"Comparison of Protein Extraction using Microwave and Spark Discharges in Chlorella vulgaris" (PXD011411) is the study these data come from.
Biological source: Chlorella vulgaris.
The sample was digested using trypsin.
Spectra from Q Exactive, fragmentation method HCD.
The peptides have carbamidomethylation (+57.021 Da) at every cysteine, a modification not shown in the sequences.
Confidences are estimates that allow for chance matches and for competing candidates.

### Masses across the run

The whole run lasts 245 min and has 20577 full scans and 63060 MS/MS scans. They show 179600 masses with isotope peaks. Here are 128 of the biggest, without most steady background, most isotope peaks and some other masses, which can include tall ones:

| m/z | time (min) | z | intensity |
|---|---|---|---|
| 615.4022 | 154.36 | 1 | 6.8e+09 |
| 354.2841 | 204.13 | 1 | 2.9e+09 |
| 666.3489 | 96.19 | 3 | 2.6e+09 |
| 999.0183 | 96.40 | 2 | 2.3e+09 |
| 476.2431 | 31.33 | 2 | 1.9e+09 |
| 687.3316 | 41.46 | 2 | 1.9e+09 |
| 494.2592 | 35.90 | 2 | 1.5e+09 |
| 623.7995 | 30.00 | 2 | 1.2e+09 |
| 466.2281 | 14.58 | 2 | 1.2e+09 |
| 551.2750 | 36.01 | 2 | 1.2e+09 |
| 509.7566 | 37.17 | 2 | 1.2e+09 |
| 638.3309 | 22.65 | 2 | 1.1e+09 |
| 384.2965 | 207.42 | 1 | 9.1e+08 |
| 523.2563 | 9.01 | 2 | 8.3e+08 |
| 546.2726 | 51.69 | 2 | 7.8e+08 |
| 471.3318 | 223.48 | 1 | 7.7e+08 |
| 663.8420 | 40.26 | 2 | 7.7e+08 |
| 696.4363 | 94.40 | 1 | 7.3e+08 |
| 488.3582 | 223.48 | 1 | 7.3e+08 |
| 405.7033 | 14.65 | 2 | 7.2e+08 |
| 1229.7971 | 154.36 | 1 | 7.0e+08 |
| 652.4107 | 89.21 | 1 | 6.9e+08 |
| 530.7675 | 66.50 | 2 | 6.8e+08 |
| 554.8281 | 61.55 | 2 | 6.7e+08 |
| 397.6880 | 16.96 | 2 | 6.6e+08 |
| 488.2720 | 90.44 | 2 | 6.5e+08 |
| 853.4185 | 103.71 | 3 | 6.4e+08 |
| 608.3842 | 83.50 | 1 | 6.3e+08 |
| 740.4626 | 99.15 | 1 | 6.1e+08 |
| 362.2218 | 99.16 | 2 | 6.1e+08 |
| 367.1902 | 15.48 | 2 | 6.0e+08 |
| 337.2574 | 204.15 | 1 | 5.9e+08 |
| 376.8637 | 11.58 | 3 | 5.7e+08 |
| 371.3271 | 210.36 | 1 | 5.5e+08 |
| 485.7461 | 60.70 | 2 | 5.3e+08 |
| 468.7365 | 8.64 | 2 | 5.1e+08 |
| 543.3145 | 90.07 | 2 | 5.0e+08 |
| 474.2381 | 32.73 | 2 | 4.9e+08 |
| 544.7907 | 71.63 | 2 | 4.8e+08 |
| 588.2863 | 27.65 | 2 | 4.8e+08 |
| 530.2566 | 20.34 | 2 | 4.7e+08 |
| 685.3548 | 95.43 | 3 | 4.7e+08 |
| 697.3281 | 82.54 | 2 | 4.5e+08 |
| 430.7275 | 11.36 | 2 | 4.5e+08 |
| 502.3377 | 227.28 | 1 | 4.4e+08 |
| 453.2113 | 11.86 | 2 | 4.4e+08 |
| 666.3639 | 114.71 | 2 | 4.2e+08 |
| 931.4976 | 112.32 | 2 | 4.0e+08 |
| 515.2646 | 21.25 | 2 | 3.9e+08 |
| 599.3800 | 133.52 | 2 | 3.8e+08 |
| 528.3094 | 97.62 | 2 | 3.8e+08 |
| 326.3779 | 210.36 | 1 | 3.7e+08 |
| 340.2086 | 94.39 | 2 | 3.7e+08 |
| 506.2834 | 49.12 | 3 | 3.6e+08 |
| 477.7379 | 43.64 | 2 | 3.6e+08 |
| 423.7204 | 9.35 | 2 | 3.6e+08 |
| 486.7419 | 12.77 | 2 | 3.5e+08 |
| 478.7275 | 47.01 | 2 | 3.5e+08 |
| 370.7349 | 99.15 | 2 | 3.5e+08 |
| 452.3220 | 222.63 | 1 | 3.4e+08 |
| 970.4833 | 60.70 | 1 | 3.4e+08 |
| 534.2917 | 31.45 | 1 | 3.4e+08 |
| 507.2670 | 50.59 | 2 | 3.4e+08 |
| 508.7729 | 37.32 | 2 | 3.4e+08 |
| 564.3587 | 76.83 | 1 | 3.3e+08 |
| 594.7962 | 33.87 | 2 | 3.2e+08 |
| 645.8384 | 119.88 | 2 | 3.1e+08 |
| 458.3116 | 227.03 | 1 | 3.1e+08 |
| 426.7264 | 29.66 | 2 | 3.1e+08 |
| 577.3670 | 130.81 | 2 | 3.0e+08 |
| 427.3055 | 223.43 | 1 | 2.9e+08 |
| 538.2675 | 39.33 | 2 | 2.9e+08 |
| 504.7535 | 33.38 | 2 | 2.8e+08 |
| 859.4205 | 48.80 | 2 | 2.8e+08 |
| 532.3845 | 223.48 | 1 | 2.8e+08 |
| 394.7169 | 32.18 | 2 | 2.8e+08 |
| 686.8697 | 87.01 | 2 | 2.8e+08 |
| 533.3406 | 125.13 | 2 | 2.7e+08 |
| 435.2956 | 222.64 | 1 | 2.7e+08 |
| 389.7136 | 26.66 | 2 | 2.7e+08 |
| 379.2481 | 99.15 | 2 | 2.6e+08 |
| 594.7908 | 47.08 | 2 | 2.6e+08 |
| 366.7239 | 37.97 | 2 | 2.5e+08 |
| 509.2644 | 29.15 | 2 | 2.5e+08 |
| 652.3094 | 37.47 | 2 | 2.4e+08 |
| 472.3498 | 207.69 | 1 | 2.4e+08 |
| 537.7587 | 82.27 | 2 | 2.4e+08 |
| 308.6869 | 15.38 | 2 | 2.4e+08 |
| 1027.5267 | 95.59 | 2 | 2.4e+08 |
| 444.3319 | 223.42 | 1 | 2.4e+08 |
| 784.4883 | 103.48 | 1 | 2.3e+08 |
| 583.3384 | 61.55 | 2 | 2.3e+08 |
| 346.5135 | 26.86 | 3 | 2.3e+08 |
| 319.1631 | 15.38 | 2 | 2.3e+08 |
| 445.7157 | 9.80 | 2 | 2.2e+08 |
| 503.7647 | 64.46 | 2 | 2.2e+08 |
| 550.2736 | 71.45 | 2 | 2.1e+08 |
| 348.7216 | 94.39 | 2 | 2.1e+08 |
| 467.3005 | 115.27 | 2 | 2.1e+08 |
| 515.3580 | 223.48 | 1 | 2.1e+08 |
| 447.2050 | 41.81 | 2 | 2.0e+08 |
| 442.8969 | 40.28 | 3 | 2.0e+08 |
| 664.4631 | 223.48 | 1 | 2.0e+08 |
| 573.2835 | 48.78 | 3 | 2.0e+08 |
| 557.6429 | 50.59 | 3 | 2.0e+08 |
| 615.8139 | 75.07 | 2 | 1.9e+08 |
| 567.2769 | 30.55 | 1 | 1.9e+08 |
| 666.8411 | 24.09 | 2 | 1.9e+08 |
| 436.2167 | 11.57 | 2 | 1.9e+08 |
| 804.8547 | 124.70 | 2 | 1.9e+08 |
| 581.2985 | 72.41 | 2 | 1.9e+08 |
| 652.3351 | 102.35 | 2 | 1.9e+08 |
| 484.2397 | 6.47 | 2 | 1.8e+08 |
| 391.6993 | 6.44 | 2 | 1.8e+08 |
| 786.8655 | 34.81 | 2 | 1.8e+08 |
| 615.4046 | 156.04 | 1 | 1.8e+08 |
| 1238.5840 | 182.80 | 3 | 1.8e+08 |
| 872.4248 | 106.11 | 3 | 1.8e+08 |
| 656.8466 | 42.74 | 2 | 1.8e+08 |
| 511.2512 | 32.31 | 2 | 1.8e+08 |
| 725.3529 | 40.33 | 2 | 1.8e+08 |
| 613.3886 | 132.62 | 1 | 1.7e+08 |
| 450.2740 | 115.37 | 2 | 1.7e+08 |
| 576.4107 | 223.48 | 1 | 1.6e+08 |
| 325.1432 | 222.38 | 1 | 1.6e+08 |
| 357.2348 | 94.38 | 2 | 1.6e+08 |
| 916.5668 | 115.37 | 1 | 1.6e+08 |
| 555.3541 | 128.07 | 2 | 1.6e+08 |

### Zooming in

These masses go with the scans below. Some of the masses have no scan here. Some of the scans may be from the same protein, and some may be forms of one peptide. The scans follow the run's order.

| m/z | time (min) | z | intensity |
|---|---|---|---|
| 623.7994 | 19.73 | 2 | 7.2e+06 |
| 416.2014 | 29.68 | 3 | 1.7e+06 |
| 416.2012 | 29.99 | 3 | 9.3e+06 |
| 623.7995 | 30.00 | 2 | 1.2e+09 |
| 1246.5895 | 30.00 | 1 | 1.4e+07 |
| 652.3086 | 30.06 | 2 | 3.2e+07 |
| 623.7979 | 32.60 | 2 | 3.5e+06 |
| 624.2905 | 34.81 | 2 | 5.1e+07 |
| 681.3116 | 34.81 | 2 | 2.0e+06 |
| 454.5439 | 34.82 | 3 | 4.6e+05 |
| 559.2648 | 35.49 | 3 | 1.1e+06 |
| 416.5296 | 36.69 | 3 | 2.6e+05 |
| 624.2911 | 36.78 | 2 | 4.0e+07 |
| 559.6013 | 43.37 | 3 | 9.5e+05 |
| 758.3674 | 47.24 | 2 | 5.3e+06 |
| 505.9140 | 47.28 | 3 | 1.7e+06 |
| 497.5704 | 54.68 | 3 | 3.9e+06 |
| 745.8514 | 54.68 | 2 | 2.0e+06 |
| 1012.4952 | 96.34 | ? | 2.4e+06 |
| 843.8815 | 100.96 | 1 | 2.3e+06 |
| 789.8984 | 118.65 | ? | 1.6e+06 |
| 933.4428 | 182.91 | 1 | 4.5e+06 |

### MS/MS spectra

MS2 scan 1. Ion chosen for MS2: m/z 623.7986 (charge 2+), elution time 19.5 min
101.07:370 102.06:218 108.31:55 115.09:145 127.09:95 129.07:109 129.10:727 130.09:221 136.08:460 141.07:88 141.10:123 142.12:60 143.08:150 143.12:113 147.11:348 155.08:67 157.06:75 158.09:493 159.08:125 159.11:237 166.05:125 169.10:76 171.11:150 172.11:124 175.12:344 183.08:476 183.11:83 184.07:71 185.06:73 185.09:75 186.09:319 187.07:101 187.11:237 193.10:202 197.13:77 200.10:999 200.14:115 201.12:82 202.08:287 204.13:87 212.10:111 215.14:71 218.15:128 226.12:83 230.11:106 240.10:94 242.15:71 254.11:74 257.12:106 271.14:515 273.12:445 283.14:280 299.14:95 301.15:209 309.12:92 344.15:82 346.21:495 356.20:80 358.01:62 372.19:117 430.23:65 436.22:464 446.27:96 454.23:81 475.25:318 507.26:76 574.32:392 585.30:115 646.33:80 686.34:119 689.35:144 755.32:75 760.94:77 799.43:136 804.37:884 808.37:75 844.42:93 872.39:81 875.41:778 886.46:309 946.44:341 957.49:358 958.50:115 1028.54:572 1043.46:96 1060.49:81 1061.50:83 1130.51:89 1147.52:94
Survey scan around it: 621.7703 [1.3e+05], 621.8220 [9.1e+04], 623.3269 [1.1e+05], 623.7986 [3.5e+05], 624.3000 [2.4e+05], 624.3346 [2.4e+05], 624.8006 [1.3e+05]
Peak annotations:
102.06  immonium E
129.10  y1-H2O
130.09  y1-NH3
147.11  y1
159.11  a2
169.10  b2-H2O
187.11  b2
200.10  int GAA
200.14  y2-H2O
201.12  y2-NH3
218.15  y2
257.12  int NAA
273.12  int SNA
283.14  b3-H2O
301.15  b3
344.15  int SNAA
346.21  y4
372.19  b4
475.25  y5
574.32  y6
689.35  y7
755.32  b8-NH3
804.37  y8
875.41  y9
946.44  y10
1043.46  y11-NH3
1060.49  y11
1061.50  y11 iso1
1147.52  y12
Rank 1: VSNAADDVEGAAK
Posterior probability: 99%
Protein: Antifreeze protein (D9Q98_008220, A0A9D4TG85)

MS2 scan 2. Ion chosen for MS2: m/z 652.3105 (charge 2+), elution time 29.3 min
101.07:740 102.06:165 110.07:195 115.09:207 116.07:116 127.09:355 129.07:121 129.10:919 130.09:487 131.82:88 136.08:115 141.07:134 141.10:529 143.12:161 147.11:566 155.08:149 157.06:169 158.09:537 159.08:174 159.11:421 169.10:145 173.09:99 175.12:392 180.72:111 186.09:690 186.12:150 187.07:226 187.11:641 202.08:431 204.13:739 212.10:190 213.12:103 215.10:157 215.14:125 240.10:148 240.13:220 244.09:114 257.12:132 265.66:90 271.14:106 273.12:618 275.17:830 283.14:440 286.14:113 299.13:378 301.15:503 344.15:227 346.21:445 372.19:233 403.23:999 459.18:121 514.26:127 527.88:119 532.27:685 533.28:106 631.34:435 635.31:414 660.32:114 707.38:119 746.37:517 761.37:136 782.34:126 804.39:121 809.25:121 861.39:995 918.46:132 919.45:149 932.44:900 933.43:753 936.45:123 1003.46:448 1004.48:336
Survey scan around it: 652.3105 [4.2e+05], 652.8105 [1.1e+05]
Peak annotations: nothing assigned
Rank 1: not identified

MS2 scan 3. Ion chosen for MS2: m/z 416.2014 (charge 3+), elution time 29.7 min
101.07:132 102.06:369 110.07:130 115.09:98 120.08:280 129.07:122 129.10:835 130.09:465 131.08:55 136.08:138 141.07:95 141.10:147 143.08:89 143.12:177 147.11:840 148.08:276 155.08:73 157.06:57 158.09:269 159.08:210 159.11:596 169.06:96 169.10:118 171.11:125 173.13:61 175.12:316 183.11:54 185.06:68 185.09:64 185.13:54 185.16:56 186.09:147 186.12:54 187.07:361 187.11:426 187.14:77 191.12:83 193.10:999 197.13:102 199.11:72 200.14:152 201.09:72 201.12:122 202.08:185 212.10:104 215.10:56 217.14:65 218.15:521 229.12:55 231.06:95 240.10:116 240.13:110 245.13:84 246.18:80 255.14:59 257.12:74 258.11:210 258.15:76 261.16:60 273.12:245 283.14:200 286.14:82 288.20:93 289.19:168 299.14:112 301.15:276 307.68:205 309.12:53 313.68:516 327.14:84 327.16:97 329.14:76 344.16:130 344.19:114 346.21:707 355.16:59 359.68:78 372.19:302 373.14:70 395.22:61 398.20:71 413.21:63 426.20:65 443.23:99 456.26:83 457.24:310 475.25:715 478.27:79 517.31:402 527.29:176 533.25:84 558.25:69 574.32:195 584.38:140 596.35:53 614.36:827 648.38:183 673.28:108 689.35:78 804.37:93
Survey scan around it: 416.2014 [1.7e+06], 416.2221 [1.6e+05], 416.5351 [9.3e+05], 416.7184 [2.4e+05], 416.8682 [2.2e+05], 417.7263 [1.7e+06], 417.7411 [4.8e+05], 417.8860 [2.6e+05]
Same neutral mass as scan 1, at another charge, but 10 min later. Recurring here: that scan's b4, y1, y2, y4, y5, y6, y7 and y8.
Peak annotations:
102.06  immonium E
129.10  y1-H2O
130.09  y1-NH3
147.11  y1
159.11  a2
169.10  b2-H2O
187.11  b2
200.14  y2-H2O
201.12  y2-NH3
218.15  y2
257.12  int NAA
258.11  int AAD
273.12  int SNA
283.14  b3-H2O
286.14  int VEG
289.19  y3
301.15  b3
329.14  int EGAA
344.16  int SNAA
344.19  a4
346.21  y4
355.16  b4-NH3
372.19  b4
373.14  int AADD
426.20  b5-NH3
443.23  b5
457.24  y5-H2O
475.25  y5
558.25  b6
574.32  y6
673.28  b7
689.35  y7
804.37  y8
Rank 1: VSNAADDVEGAAK
Posterior probability: 99%
Protein: Antifreeze protein (D9Q98_008220, A0A9D4TG85)

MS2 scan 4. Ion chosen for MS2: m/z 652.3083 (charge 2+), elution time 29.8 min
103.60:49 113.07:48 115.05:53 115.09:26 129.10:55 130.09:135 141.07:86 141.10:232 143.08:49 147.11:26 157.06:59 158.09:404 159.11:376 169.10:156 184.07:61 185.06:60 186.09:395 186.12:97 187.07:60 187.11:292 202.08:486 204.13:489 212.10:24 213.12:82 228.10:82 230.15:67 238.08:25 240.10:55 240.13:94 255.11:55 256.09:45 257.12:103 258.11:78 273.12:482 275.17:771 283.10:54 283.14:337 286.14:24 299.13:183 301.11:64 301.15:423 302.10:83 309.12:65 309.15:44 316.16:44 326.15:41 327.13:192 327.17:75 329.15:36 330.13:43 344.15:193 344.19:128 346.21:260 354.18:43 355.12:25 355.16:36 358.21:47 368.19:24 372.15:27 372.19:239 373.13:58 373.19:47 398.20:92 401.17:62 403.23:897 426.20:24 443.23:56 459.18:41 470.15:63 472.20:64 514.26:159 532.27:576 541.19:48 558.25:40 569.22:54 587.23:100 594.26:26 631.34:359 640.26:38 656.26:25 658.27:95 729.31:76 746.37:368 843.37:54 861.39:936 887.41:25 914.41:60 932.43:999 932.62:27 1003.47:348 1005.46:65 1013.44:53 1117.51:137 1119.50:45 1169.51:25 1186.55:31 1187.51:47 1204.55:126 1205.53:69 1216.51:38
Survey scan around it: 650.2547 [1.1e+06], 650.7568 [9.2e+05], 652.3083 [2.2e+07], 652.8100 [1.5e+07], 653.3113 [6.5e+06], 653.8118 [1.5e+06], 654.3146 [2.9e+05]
Peak annotations: nothing assigned
Rank 1: unidentified

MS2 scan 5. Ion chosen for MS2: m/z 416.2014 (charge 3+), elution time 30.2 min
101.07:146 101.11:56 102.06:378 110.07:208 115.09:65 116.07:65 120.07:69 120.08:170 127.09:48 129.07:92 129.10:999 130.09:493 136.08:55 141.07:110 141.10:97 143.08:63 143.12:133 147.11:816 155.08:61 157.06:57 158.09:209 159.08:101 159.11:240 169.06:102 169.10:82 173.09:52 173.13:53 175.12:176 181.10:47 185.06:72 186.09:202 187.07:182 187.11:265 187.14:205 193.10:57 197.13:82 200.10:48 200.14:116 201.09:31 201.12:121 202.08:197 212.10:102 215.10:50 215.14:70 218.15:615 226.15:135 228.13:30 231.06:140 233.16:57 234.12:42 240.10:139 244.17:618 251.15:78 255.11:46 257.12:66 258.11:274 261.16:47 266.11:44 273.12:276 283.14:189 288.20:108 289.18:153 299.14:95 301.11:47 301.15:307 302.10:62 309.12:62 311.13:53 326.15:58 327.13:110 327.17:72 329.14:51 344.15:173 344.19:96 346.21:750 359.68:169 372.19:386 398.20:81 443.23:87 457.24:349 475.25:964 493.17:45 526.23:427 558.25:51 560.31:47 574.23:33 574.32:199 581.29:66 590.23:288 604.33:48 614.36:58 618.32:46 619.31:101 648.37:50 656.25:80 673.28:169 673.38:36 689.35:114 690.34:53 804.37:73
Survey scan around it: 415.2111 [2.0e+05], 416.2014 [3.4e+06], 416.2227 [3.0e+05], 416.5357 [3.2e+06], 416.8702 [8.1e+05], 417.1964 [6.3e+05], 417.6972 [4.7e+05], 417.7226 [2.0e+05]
Same precursor as scan 3. Shared peaks include scan 3's y1, y2, y3, y4, y5, y6, y7 and y8.
Peak annotations:
101.07  int GA-CO
101.11  immonium K
102.06  immonium E
115.09  int AA-CO
129.07  int GA
129.10  y1-H2O
130.09  y1-NH3
143.08  int AA
147.11  y1
158.09  int NA-CO
159.08  int AD-CO
159.11  a2
169.10  b2-H2O
186.09  int NA
187.07  int AD
187.11  b2
200.10  int GAA
200.14  y2-H2O
201.12  y2-NH3
202.08  int SN
215.10  int DV
218.15  y2
231.06  int DD
255.11  int SNA-H2O
257.12  int NAA
258.11  int AAD
273.12  int SNA
283.14  b3-H2O
289.18  y3
301.15  b3
302.10  int ADD
329.14  int EGAA
344.15  int SNAA
344.19  a4
346.21  y4
372.19  b4
443.23  b5
457.24  y5-H2O
475.25  y5
558.25  b6
574.32  y6
656.25  b7-NH3
673.28  b7
689.35  y7
804.37  y8
Rank 1: VSNAADDVEGAAK
Posterior probability: 99%
Protein: Antifreeze protein (D9Q98_008220, A0A9D4TG85)

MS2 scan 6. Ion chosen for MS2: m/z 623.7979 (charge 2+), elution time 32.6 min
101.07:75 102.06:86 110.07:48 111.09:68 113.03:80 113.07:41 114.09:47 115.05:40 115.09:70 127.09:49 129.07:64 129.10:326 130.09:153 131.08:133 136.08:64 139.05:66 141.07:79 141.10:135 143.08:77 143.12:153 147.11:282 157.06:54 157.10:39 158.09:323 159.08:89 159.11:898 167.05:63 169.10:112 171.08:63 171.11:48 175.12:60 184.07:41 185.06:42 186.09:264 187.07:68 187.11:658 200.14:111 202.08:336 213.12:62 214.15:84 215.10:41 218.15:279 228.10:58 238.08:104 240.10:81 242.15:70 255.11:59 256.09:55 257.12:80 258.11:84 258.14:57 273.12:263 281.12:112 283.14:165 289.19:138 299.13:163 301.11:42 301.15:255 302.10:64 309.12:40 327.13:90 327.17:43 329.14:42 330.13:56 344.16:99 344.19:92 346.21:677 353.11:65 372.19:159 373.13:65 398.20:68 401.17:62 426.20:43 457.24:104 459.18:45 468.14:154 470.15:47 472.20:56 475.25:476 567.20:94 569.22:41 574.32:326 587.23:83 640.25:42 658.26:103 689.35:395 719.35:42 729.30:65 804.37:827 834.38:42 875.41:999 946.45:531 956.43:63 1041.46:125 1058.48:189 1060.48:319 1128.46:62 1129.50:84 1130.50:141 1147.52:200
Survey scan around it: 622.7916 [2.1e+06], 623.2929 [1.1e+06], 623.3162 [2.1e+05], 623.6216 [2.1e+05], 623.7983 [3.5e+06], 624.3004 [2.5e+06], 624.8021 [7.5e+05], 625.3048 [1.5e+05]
Same neutral mass as scan 3, at another charge, but 3 min later. Recurring here: scan 3's y1, y2, y3, y4, y5, y6, y7 and y8.
Peak annotations:
101.07  int GA-CO
102.06  immonium E
115.09  int AA-CO
129.07  int GA
129.10  y1-H2O
130.09  y1-NH3
143.08  int AA
147.11  y1
158.09  int NA-CO
159.08  int AD-CO
159.11  a2
169.10  b2-H2O
184.07  int SN-H2O
186.09  int NA
187.07  int AD
187.11  b2
200.14  y2-H2O
202.08  int SN
215.10  int DV
218.15  y2
255.11  int SNA-H2O
257.12  int NAA
258.11  int AAD
273.12  int SNA
283.14  b3-H2O
289.19  y3
301.15  b3
302.10  int ADD
329.14  int EGAA
330.13  int DDV
344.19  a4
346.21  y4
372.19  b4
373.13  int AADD
401.17  int ADDV
426.20  b5-NH3
457.24  y5-H2O
475.25  y5
574.32  y6
689.35  y7
804.37  y8
875.41  y9
946.45  y10
1060.48  y11
1130.50  y12-NH3
1147.52  y12
Rank 1: VSNAADDVEGAAK
Posterior probability: 99%
Protein: Antifreeze protein (D9Q98_008220, A0A9D4TG85)

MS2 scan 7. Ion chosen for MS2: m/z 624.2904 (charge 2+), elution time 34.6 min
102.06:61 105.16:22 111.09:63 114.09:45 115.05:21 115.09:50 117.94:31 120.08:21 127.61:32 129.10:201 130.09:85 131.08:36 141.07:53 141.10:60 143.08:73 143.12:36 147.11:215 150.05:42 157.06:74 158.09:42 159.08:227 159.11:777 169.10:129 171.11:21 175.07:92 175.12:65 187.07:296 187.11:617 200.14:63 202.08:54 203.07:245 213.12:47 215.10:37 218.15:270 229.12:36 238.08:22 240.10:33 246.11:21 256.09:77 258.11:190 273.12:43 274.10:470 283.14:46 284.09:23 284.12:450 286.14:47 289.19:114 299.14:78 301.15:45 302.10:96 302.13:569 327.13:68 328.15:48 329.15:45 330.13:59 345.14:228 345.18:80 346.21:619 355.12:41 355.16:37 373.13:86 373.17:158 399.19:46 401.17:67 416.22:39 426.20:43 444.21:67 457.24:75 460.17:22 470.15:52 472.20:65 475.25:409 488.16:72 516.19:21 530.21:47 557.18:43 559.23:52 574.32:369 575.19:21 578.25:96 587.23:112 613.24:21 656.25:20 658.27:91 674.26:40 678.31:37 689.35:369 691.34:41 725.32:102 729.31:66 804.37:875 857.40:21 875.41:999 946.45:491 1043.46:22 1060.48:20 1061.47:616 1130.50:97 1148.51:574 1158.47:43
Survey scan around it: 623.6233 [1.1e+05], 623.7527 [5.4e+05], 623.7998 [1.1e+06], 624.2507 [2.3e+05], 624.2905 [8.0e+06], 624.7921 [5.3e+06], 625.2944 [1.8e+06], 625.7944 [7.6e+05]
Compared with scan 1, the neutral mass is about 0.98 Da heavier. Recurring here: that scan's y2, y4, y5, y6, y7, y8, y9 and y10. Shifted by that mass: scan 1's b3 to 302.13, b4 to 373.17, y11 to 1061.47, y12 to 1148.51.
Peak annotations:
102.06  immonium E
115.09  int AA-CO
129.10  y1-H2O
130.09  y1-NH3
143.08  int AA
147.11  y1
159.08  int N(+0.98)A-CO
159.11  a2
169.10  b2-H2O
175.07  int SN(+0.98)-CO
187.07  int N(+0.98)A
187.11  b2
200.14  y2-H2O
203.07  int SN(+0.98)
215.10  int DV
218.15  y2
229.12  int VE
256.09  int SN(+0.98)A-H2O
258.11  int N(+0.98)AA
274.10  int SN(+0.98)A
284.12  b3-H2O
286.14  int VEG
289.19  y3
302.10  int ADD
302.13  b3
329.15  int EGAA
330.13  int DDV
345.14  int SN(+0.98)AA
345.18  y7++
346.21  y4
355.16  b4-H2O
373.17  b4
401.17  int ADDV
416.22  a5
426.20  b5-H2O
444.21  b5
457.24  y5-H2O
475.25  y5
559.23  b6
574.32  y6
656.25  b7-H2O
674.26  b7
689.35  y7
804.37  y8
857.40  y9-H2O
875.41  y9
946.45  y10
1043.46  y11-H2O
1061.47  y11
1130.50  y12-H2O
1148.51  y12
Rank 1: VSN(+0.98)AADDVEGAAK
Posterior probability: 99%
Protein: Antifreeze protein (D9Q98_008220, A0A9D4TG85)

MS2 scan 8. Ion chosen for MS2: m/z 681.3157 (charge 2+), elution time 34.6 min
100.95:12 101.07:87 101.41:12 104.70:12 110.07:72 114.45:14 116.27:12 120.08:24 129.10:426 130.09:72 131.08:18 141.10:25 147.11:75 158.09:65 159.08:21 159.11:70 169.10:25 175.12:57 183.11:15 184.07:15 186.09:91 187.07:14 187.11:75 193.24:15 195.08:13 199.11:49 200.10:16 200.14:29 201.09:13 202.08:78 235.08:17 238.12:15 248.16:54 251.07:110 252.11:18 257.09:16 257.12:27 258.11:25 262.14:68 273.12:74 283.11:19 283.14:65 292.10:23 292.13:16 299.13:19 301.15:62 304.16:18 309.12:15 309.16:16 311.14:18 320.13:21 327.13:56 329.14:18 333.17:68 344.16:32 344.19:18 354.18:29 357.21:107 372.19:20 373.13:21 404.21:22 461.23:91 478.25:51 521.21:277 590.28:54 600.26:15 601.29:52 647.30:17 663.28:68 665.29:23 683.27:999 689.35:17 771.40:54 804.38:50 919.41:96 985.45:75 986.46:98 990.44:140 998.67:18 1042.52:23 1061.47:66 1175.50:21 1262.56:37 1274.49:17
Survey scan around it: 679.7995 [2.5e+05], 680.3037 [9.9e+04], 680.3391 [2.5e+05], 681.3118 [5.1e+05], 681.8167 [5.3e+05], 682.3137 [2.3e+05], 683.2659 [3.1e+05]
Against scan 1, this peptide measures about 115.03 Da heavier. The peaks in common include scan 1's b2, b3 and b4. Shifted by that mass: scan 1's y1 to 262.14 (y2 here), y2 to 333.17 (y3 here), y4 to 461.23 (y5 here), y5 to 590.28 (y6 here), y6 to 689.35 (y7 here).
Peak annotations:
159.11  a2
169.10  b2-H2O
187.11  b2
200.10  int GAA
257.12  int NAA
258.11  int AAD
262.14  y2
273.12  int SNA
283.14  b3-H2O
301.15  b3
329.14  int EGAA
333.17  y3
344.16  int SNAA
344.19  a4
354.18  b4-H2O
372.19  b4
373.13  int AADD
404.21  y4
461.23  y5
590.28  y6
689.35  y7
804.38  y8
919.41  y9
990.44  y10
1061.47  y11
1175.50  y12
1262.56  y13
Rank 1: VSNAADDVEGAAKD
Posterior probability: 99%
Protein: Antifreeze protein (D9Q98_008220, A0A9D4TG85)

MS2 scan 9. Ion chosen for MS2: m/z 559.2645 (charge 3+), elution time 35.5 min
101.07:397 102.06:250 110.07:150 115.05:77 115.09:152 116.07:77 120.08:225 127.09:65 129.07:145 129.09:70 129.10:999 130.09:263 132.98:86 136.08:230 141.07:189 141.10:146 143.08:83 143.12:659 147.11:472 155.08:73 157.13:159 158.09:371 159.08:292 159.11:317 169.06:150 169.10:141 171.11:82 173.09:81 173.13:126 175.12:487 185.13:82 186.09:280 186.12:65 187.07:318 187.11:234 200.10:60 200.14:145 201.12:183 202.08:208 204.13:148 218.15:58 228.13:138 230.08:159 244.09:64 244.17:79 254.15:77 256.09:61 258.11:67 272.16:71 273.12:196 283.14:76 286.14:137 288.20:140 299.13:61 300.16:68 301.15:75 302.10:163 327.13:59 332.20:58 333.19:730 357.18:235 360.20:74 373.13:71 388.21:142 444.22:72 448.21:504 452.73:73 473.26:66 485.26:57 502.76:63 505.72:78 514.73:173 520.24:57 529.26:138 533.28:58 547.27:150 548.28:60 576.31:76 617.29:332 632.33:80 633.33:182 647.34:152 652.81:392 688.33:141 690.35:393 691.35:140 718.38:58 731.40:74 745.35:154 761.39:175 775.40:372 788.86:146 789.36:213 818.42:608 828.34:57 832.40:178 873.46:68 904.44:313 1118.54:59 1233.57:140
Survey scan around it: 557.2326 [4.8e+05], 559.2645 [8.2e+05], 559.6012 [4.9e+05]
Relative to scan 8, the neutral mass is about 314.15 Da heavier. The peaks in common include that scan's b2 and b3. Shifted by that mass: that scan's y3 to 647.34 (y6 here), y4 to 718.38 (y7 here), y5 to 775.40 (y8 here), y6 to 904.44 (y9 here), y8 to 1118.54 (y11 here).
Peak annotations:
102.06  immonium E
158.09  y1-NH3
159.11  a2
169.10  b2-H2O
175.12  y1
187.11  b2
200.10  int GAA
258.11  int AAD
273.12  int SNA
283.14  b3-H2O
286.14  int VEG
301.15  b3
302.10  int ADD
333.19  y3
357.18  int VEGA
373.13  int AADD
388.21  y8++
444.22  y9-NH3++
448.21  y4
452.73  y9++
576.31  y5
617.29  y12++
647.34  y6
652.81  y13++
688.33  y14++
718.38  y7
745.35  y15++
775.40  y8
788.86  y16++
789.36  y16++ iso1
904.44  y9
1118.54  y11
1233.57  y12
Rank 1: VSNAADDVEGAAKDTGR
Posterior probability: 90%
Protein: Antifreeze protein (D9Q98_008220, A0A9D4TG85)

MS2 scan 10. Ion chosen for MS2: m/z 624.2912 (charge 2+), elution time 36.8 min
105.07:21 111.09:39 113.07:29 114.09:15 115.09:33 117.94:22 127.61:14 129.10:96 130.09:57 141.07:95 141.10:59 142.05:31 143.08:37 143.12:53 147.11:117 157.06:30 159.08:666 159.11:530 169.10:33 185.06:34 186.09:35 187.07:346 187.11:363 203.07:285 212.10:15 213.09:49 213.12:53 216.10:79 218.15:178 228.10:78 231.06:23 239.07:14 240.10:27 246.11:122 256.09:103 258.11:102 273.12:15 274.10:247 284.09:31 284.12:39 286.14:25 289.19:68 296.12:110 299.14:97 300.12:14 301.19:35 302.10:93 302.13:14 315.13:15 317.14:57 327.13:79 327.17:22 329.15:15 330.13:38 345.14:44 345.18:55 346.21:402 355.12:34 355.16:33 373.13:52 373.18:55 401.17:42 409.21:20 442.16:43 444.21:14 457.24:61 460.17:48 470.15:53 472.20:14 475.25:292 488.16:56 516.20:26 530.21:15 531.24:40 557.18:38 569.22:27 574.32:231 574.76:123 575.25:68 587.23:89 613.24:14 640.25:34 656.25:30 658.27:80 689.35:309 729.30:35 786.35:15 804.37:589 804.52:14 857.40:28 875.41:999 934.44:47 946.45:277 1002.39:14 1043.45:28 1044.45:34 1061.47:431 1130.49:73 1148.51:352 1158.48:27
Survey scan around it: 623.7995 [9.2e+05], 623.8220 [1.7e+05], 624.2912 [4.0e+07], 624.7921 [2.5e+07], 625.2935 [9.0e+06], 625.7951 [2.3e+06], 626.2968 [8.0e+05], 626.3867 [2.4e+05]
Same precursor as scan 7, but 2 min later. Shared peaks include scan 7's y6, y7, y7++, y8, y9, y10, y11 and y12.
Peak annotations:
115.09  int AA-CO
129.10  y1-H2O
130.09  y1-NH3
143.08  int AA
147.11  y1
159.08  int N(+0.98)A-CO
159.11  a2
169.10  b2-H2O
185.06  int SN(+0.98)-H2O
187.07  int N(+0.98)A
187.11  b2
203.07  int SN(+0.98)
218.15  y2
231.06  int DD
256.09  int SN(+0.98)A-H2O
258.11  int N(+0.98)AA
274.10  int SN(+0.98)A
284.12  b3-H2O
286.14  int VEG
289.19  y3
302.10  int ADD
302.13  b3
329.15  int EGAA
330.13  int DDV
345.14  int SN(+0.98)AA
345.18  y7++
346.21  y4
355.16  b4-H2O
373.18  b4
401.17  int ADDV
444.21  b5
457.24  y5-H2O
475.25  y5
531.24  y11++
574.32  y6
574.76  y12++
656.25  b7-H2O
689.35  y7
804.37  y8
857.40  y9-H2O
875.41  y9
946.45  y10
1044.45  y11-NH3
1061.47  y11
1130.49  y12-H2O
1148.51  y12
Rank 1: VSN(+0.98)AADDVEGAAK
Posterior probability: 99%
Protein: Antifreeze protein (D9Q98_008220, A0A9D4TG85)

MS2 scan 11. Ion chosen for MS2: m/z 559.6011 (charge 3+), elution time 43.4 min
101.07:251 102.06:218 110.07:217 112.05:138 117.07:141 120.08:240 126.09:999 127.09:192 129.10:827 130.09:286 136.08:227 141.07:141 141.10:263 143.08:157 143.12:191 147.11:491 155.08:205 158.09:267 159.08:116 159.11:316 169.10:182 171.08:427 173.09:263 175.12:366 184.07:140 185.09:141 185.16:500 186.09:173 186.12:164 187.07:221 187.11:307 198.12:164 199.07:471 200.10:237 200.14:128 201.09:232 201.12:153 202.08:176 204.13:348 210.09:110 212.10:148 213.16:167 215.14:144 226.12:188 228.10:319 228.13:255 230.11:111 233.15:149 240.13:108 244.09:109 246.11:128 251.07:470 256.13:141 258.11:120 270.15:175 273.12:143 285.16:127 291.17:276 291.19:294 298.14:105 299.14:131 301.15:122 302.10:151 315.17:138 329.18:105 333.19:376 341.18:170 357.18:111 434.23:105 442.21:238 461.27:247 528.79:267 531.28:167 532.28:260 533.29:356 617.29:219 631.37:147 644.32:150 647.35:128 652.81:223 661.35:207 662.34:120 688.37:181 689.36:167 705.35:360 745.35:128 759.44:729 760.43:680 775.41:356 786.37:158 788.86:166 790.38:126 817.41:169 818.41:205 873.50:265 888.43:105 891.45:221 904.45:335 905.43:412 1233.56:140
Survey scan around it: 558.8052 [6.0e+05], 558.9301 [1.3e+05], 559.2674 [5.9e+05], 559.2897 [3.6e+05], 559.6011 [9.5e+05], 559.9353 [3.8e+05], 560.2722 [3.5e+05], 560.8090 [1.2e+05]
Peak annotations:
102.06  immonium E
158.09  y1-NH3
159.11  a2
169.10  b2-H2O
175.12  y1
187.11  b2
301.15  b3
333.19  y3
617.29  y12++
647.35  y6
652.81  y13++
745.35  y15++
775.41  y8
788.86  y16++
904.45  y9
1233.56  y12
Rank 1: VSNAADDVEGAAKDTGR via the M+1 peak
Posterior probability: 99%
Protein: Antifreeze protein (D9Q98_008220, A0A9D4TG85)

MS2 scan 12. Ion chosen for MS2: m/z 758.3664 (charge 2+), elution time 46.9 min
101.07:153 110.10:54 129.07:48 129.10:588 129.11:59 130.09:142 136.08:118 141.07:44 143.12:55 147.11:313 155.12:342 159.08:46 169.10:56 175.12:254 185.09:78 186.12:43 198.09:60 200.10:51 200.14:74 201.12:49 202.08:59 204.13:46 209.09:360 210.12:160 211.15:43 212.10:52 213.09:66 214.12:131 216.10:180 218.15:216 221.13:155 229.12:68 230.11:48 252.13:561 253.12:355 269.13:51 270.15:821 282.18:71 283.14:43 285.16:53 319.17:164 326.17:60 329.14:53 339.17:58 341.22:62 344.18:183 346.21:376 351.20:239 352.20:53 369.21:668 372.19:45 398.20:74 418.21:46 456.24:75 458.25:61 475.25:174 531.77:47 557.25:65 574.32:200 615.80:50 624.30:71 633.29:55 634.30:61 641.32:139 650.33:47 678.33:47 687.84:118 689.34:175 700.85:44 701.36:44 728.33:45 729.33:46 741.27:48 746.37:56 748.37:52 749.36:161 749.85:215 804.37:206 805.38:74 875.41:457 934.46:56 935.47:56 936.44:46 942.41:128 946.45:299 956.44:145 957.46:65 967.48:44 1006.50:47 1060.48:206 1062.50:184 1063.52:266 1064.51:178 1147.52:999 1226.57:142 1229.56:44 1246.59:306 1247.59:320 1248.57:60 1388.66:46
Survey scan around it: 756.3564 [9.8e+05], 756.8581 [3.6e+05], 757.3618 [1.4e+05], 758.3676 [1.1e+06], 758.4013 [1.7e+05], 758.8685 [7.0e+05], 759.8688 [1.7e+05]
Relative to scan 1, the neutral mass is about 269.14 Da heavier. Recurring here: scan 1's y5, y6, y7, y8, y9, y10, y11 and y12. Moved by the same mass: scan 1's b2 to 456.24 (b4 here), b4 to 641.32 (b6 here).
Peak annotations:
101.07  int GA-CO
129.07  int GA
129.10  y1-H2O
130.09  y1-NH3
147.11  y1
200.10  int GAA
200.14  y2-H2O
201.12  y2-NH3
202.08  int SN
218.15  y2
229.12  int VE
252.13  b2-H2O
253.12  b2-NH3
270.15  b2
329.14  int EGAA
341.22  a3
346.21  y4
351.20  b3-H2O
369.21  b3
372.19  int VSNA
456.24  b4
475.25  y5
574.32  y6
624.30  b6-NH3
641.32  b6
687.84  y14++
689.34  y7
749.36  parent-H2O++
749.85  parent-NH3++
804.37  y8
875.41  y9
942.41  b9
946.45  y10
1060.48  y11
1147.52  y12
1229.56  y13-NH3
1246.59  y13
1247.59  y13 iso1
Rank 1: (+26.02)-DKVSNAADDVEGAAK
Posterior probability: 90%
Protein: Antifreeze protein (D9Q98_008220, A0A9D4TG85)

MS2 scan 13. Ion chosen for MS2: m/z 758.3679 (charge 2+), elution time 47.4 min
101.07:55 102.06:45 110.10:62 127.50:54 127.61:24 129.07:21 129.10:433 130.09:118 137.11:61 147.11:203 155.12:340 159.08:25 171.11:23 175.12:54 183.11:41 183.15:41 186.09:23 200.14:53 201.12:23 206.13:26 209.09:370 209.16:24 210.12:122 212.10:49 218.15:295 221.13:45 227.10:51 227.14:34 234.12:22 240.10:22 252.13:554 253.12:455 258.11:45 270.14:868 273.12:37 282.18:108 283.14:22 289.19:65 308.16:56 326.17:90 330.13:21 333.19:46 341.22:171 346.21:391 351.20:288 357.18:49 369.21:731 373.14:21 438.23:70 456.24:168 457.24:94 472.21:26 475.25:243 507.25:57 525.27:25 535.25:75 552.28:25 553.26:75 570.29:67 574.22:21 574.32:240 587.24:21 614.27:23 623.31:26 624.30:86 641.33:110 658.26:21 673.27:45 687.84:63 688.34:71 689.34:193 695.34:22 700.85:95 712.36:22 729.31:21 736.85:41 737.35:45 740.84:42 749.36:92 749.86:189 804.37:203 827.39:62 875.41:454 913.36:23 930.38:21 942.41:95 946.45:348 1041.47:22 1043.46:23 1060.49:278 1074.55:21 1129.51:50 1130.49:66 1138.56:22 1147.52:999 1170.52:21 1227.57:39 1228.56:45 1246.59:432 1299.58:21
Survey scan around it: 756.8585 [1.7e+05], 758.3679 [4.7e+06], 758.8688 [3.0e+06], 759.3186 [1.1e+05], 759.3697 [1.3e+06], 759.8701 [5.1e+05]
Same precursor as scan 12. Recurring here: that scan's y7, y8, y9, y10, y11, y12, y13 and y14++.
Peak annotations:
101.07  int GA-CO
102.06  immonium E
129.07  int GA
129.10  y1-H2O
130.09  y1-NH3
147.11  y1
186.09  int NA
200.14  y2-H2O
201.12  y2-NH3
218.15  y2
252.13  b2-H2O
253.12  b2-NH3
258.11  int AAD
270.14  b2
273.12  int SNA
289.19  y3
330.13  int DDV
341.22  a3
346.21  y4
351.20  b3-H2O
357.18  int VEGA
369.21  b3
373.14  int AADD
438.23  b4-H2O
456.24  b4
457.24  y5-H2O
475.25  y5
552.28  b5-H2O
553.26  b5-NH3
570.29  b5
574.32  y6
614.27  b12++
623.31  b6-H2O
624.30  b6-NH3
641.33  b6
687.84  y14++
688.34  y14++ iso1
689.34  y7
695.34  b7-NH3
712.36  b7
749.36  parent-H2O++
749.86  parent-NH3++
804.37  y8
827.39  b8
875.41  y9
942.41  b9
946.45  y10
1041.47  b10
1043.46  y11-NH3
1060.49  y11
1129.51  y12-H2O
1130.49  y12-NH3
1147.52  y12
1170.52  b11
1246.59  y13
Rank 1: (+26.02)-DKVSNAADDVEGAAK
Posterior probability: 85%
Protein: Antifreeze protein (D9Q98_008220, A0A9D4TG85)

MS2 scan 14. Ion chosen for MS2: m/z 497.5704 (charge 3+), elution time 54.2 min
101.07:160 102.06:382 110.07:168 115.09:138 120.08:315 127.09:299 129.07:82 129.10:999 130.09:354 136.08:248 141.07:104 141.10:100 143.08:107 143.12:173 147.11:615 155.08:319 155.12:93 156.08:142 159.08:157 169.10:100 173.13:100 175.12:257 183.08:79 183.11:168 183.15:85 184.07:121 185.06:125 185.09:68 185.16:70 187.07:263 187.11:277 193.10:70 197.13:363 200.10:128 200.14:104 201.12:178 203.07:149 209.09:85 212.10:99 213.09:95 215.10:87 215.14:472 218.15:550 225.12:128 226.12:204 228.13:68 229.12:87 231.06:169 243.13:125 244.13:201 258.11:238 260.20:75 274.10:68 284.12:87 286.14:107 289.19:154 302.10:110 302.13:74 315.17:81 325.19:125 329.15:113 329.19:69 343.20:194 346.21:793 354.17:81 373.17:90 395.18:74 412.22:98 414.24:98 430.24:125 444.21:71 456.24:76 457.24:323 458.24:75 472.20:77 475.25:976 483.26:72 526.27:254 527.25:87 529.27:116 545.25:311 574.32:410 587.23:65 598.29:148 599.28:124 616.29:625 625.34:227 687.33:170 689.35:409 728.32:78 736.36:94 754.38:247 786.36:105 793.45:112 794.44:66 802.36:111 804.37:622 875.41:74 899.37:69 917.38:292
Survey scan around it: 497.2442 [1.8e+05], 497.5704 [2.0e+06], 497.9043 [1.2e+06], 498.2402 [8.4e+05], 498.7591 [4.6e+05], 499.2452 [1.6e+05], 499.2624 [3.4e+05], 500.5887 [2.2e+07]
Relative to scan 10, the neutral mass is about 243.12 Da heavier. Recurring here: scan 10's y2, y3, y4, y5, y6, y7, y8 and y9. Shifted by that mass: that scan's b3 to 545.25 (b5 here), b4 to 616.29 (b6 here), b5 to 687.33 (b7 here).
Peak annotations:
101.07  int GA-CO
102.06  immonium E
115.09  int AA-CO
129.07  int GA
129.10  y1-H2O
130.09  y1-NH3
143.08  int AA
147.11  y1
159.08  int N(+0.98)A-CO
169.10  int VS-H2O
185.06  int SN(+0.98)-H2O
187.07  int N(+0.98)A
187.11  int VS
200.10  int GAA
200.14  y2-H2O
201.12  y2-NH3
203.07  int SN(+0.98)
215.10  int DV
218.15  y2
226.12  b2-H2O
229.12  int VE
231.06  int DD
244.13  b2
258.11  int N(+0.98)AA
274.10  int SN(+0.98)A
284.12  int VSN(+0.98)-H2O
286.14  int VEG
289.19  y3
302.10  int ADD
302.13  int VSN(+0.98)
325.19  b3-H2O
329.15  int EGAA
343.20  b3
346.21  y4
373.17  int VSN(+0.98)A
412.22  b4-H2O
457.24  y5-H2O
475.25  y5
527.25  b5-H2O
545.25  b5
574.32  y6
598.29  b6-H2O
616.29  b6
687.33  b7
689.35  y7
786.36  y8-H2O
802.36  b8
804.37  y8
875.41  y9
899.37  b9-H2O
917.38  b9
Rank 1: DKVSN(+0.98)AADDVEGAAK
Posterior probability: 99%
Protein: Antifreeze protein (D9Q98_008220, A0A9D4TG85)

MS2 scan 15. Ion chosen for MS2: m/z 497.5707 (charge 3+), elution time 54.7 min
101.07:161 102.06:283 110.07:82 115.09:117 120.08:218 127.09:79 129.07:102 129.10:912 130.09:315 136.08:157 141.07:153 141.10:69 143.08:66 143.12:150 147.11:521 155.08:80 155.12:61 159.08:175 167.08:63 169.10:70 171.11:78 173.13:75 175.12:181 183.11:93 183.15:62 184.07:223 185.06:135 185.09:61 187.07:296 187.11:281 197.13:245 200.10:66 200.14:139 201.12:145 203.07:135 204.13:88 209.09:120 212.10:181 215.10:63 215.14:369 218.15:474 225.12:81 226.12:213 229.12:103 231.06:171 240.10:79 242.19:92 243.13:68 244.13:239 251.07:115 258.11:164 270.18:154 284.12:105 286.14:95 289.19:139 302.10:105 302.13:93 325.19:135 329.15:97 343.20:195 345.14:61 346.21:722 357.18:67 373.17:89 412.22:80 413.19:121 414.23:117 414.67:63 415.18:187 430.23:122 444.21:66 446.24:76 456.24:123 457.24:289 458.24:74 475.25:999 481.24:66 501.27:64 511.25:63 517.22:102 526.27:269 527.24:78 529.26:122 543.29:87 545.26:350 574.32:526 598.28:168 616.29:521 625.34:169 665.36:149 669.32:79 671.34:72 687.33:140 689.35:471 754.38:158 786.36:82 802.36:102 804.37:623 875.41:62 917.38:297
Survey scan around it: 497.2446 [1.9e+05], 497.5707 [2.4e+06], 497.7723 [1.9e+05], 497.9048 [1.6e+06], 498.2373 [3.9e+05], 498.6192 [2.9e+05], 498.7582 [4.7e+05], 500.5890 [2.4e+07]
Same precursor as scan 14. The peaks in common include that scan's y2, y3, y4, y5, y6, y7, y8 and y9.
Peak annotations:
101.07  int GA-CO
102.06  immonium E
115.09  int AA-CO
129.07  int GA
129.10  y1-H2O
130.09  y1-NH3
143.08  int AA
147.11  y1
159.08  int N(+0.98)A-CO
169.10  int VS-H2O
185.06  int SN(+0.98)-H2O
187.07  int N(+0.98)A
187.11  int VS
200.10  int GAA
200.14  y2-H2O
201.12  y2-NH3
203.07  int SN(+0.98)
215.10  int DV
218.15  y2
226.12  b2-H2O
229.12  int VE
231.06  int DD
244.13  b2
258.11  int N(+0.98)AA
284.12  int VSN(+0.98)-H2O
286.14  int VEG
289.19  y3
302.10  int ADD
302.13  int VSN(+0.98)
325.19  b3-H2O
329.15  int EGAA
343.20  b3
345.14  int SN(+0.98)AA
346.21  y4
357.18  int VEGA
373.17  int VSN(+0.98)A
412.22  b4-H2O
457.24  y5-H2O
475.25  y5
527.24  b5-H2O
545.26  b5
574.32  y6
598.28  b6-H2O
616.29  b6
669.32  b7-H2O
687.33  b7
689.35  y7
786.36  y8-H2O
802.36  b8
804.37  y8
875.41  y9
917.38  b9
Rank 1: DKVSN(+0.98)AADDVEGAAK
Posterior probability: 99%
Protein: Antifreeze protein (D9Q98_008220, A0A9D4TG85)

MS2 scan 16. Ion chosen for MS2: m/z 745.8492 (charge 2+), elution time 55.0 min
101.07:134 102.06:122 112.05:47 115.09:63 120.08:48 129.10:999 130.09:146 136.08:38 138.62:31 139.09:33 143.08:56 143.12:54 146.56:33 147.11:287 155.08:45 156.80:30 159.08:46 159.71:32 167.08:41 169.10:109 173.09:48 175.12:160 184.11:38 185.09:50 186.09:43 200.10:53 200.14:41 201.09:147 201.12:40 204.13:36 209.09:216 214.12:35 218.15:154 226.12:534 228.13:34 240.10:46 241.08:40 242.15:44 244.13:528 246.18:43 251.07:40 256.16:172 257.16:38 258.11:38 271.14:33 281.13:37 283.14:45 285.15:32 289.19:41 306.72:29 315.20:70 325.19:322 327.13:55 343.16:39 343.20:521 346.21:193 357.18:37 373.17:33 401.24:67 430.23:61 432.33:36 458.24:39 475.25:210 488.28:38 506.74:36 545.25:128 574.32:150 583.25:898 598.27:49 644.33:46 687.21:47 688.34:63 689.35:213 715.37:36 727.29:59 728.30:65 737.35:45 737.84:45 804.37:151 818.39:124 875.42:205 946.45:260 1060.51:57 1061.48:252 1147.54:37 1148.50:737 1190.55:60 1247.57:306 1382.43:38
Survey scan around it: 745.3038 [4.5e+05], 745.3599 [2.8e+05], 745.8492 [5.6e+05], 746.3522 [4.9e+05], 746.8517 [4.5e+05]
The same neutral mass as scan 14, in a different charge state. Recurring here: scan 14's y1, y2, y3, y4, y5, y6, y8 and y9.
Peak annotations:
102.06  immonium E
115.09  int AA-CO
129.10  y1-H2O
130.09  y1-NH3
143.08  int AA
147.11  y1
200.10  int GAA
200.14  y2-H2O
201.12  y2-NH3
218.15  y2
226.12  b2-H2O
244.13  b2
258.11  int N(+0.98)AA
289.19  y3
315.20  a3
325.19  b3-H2O
343.20  b3
346.21  y4
357.18  int VEGA
430.23  b4
475.25  y5
545.25  b5
574.32  y6
598.27  b6-H2O
688.34  y14++
804.37  y8
875.42  y9
946.45  y10
1061.48  y11
1148.50  y12
1247.57  y13
Rank 1: DKVSN(+0.98)AADDVEGAAK
Posterior probability: 99%
Protein: Antifreeze protein (D9Q98_008220, A0A9D4TG85)

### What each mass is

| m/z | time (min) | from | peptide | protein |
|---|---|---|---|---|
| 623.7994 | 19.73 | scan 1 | VSNAADDVEGAAK | Antifreeze protein (A0A9D4TG85) |
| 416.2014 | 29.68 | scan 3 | VSNAADDVEGAAK | Antifreeze protein (A0A9D4TG85) |
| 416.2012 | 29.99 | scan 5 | VSNAADDVEGAAK | Antifreeze protein (A0A9D4TG85) |
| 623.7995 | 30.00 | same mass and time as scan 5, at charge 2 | VSNAADDVEGAAK | Antifreeze protein (A0A9D4TG85) |
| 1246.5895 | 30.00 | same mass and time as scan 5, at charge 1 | VSNAADDVEGAAK | Antifreeze protein (A0A9D4TG85) |
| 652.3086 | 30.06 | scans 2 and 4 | unknown | - |
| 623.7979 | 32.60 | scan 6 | VSNAADDVEGAAK | Antifreeze protein (A0A9D4TG85) |
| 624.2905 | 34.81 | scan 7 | VSN(+0.98)AADDVEGAAK | Antifreeze protein (A0A9D4TG85) |
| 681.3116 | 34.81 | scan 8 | VSNAADDVEGAAKD | Antifreeze protein (A0A9D4TG85) |
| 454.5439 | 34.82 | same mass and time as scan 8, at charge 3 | VSNAADDVEGAAKD | Antifreeze protein (A0A9D4TG85) |
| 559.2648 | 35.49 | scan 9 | VSNAADDVEGAAKDTGR | Antifreeze protein (A0A9D4TG85) |
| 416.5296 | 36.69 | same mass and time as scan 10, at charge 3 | VSN(+0.98)AADDVEGAAK | Antifreeze protein (A0A9D4TG85) |
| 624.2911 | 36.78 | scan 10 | VSN(+0.98)AADDVEGAAK | Antifreeze protein (A0A9D4TG85) |
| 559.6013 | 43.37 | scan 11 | VSNAADDVEGAAKDTGR via the M+1 peak | Antifreeze protein (A0A9D4TG85) |
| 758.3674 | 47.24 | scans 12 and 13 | (+26.02)-DKVSNAADDVEGAAK | Antifreeze protein (A0A9D4TG85) |
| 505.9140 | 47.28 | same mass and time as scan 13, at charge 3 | (+26.02)-DKVSNAADDVEGAAK | Antifreeze protein (A0A9D4TG85) |
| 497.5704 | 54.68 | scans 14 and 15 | DKVSN(+0.98)AADDVEGAAK | Antifreeze protein (A0A9D4TG85) |
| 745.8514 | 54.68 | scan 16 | DKVSN(+0.98)AADDVEGAAK | Antifreeze protein (A0A9D4TG85) |
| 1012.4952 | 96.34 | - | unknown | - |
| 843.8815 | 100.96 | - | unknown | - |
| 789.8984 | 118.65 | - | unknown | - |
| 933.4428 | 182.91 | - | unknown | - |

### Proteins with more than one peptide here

- Scans 1, 3, 5, 6, 7, 8, 9, 10, 11, 12, 13, 14, 15 and 16: 4 peptides of Antifreeze protein (D9Q98_008220, A0A9D4TG85). These scans cover residues 118-136 of its 179 residues.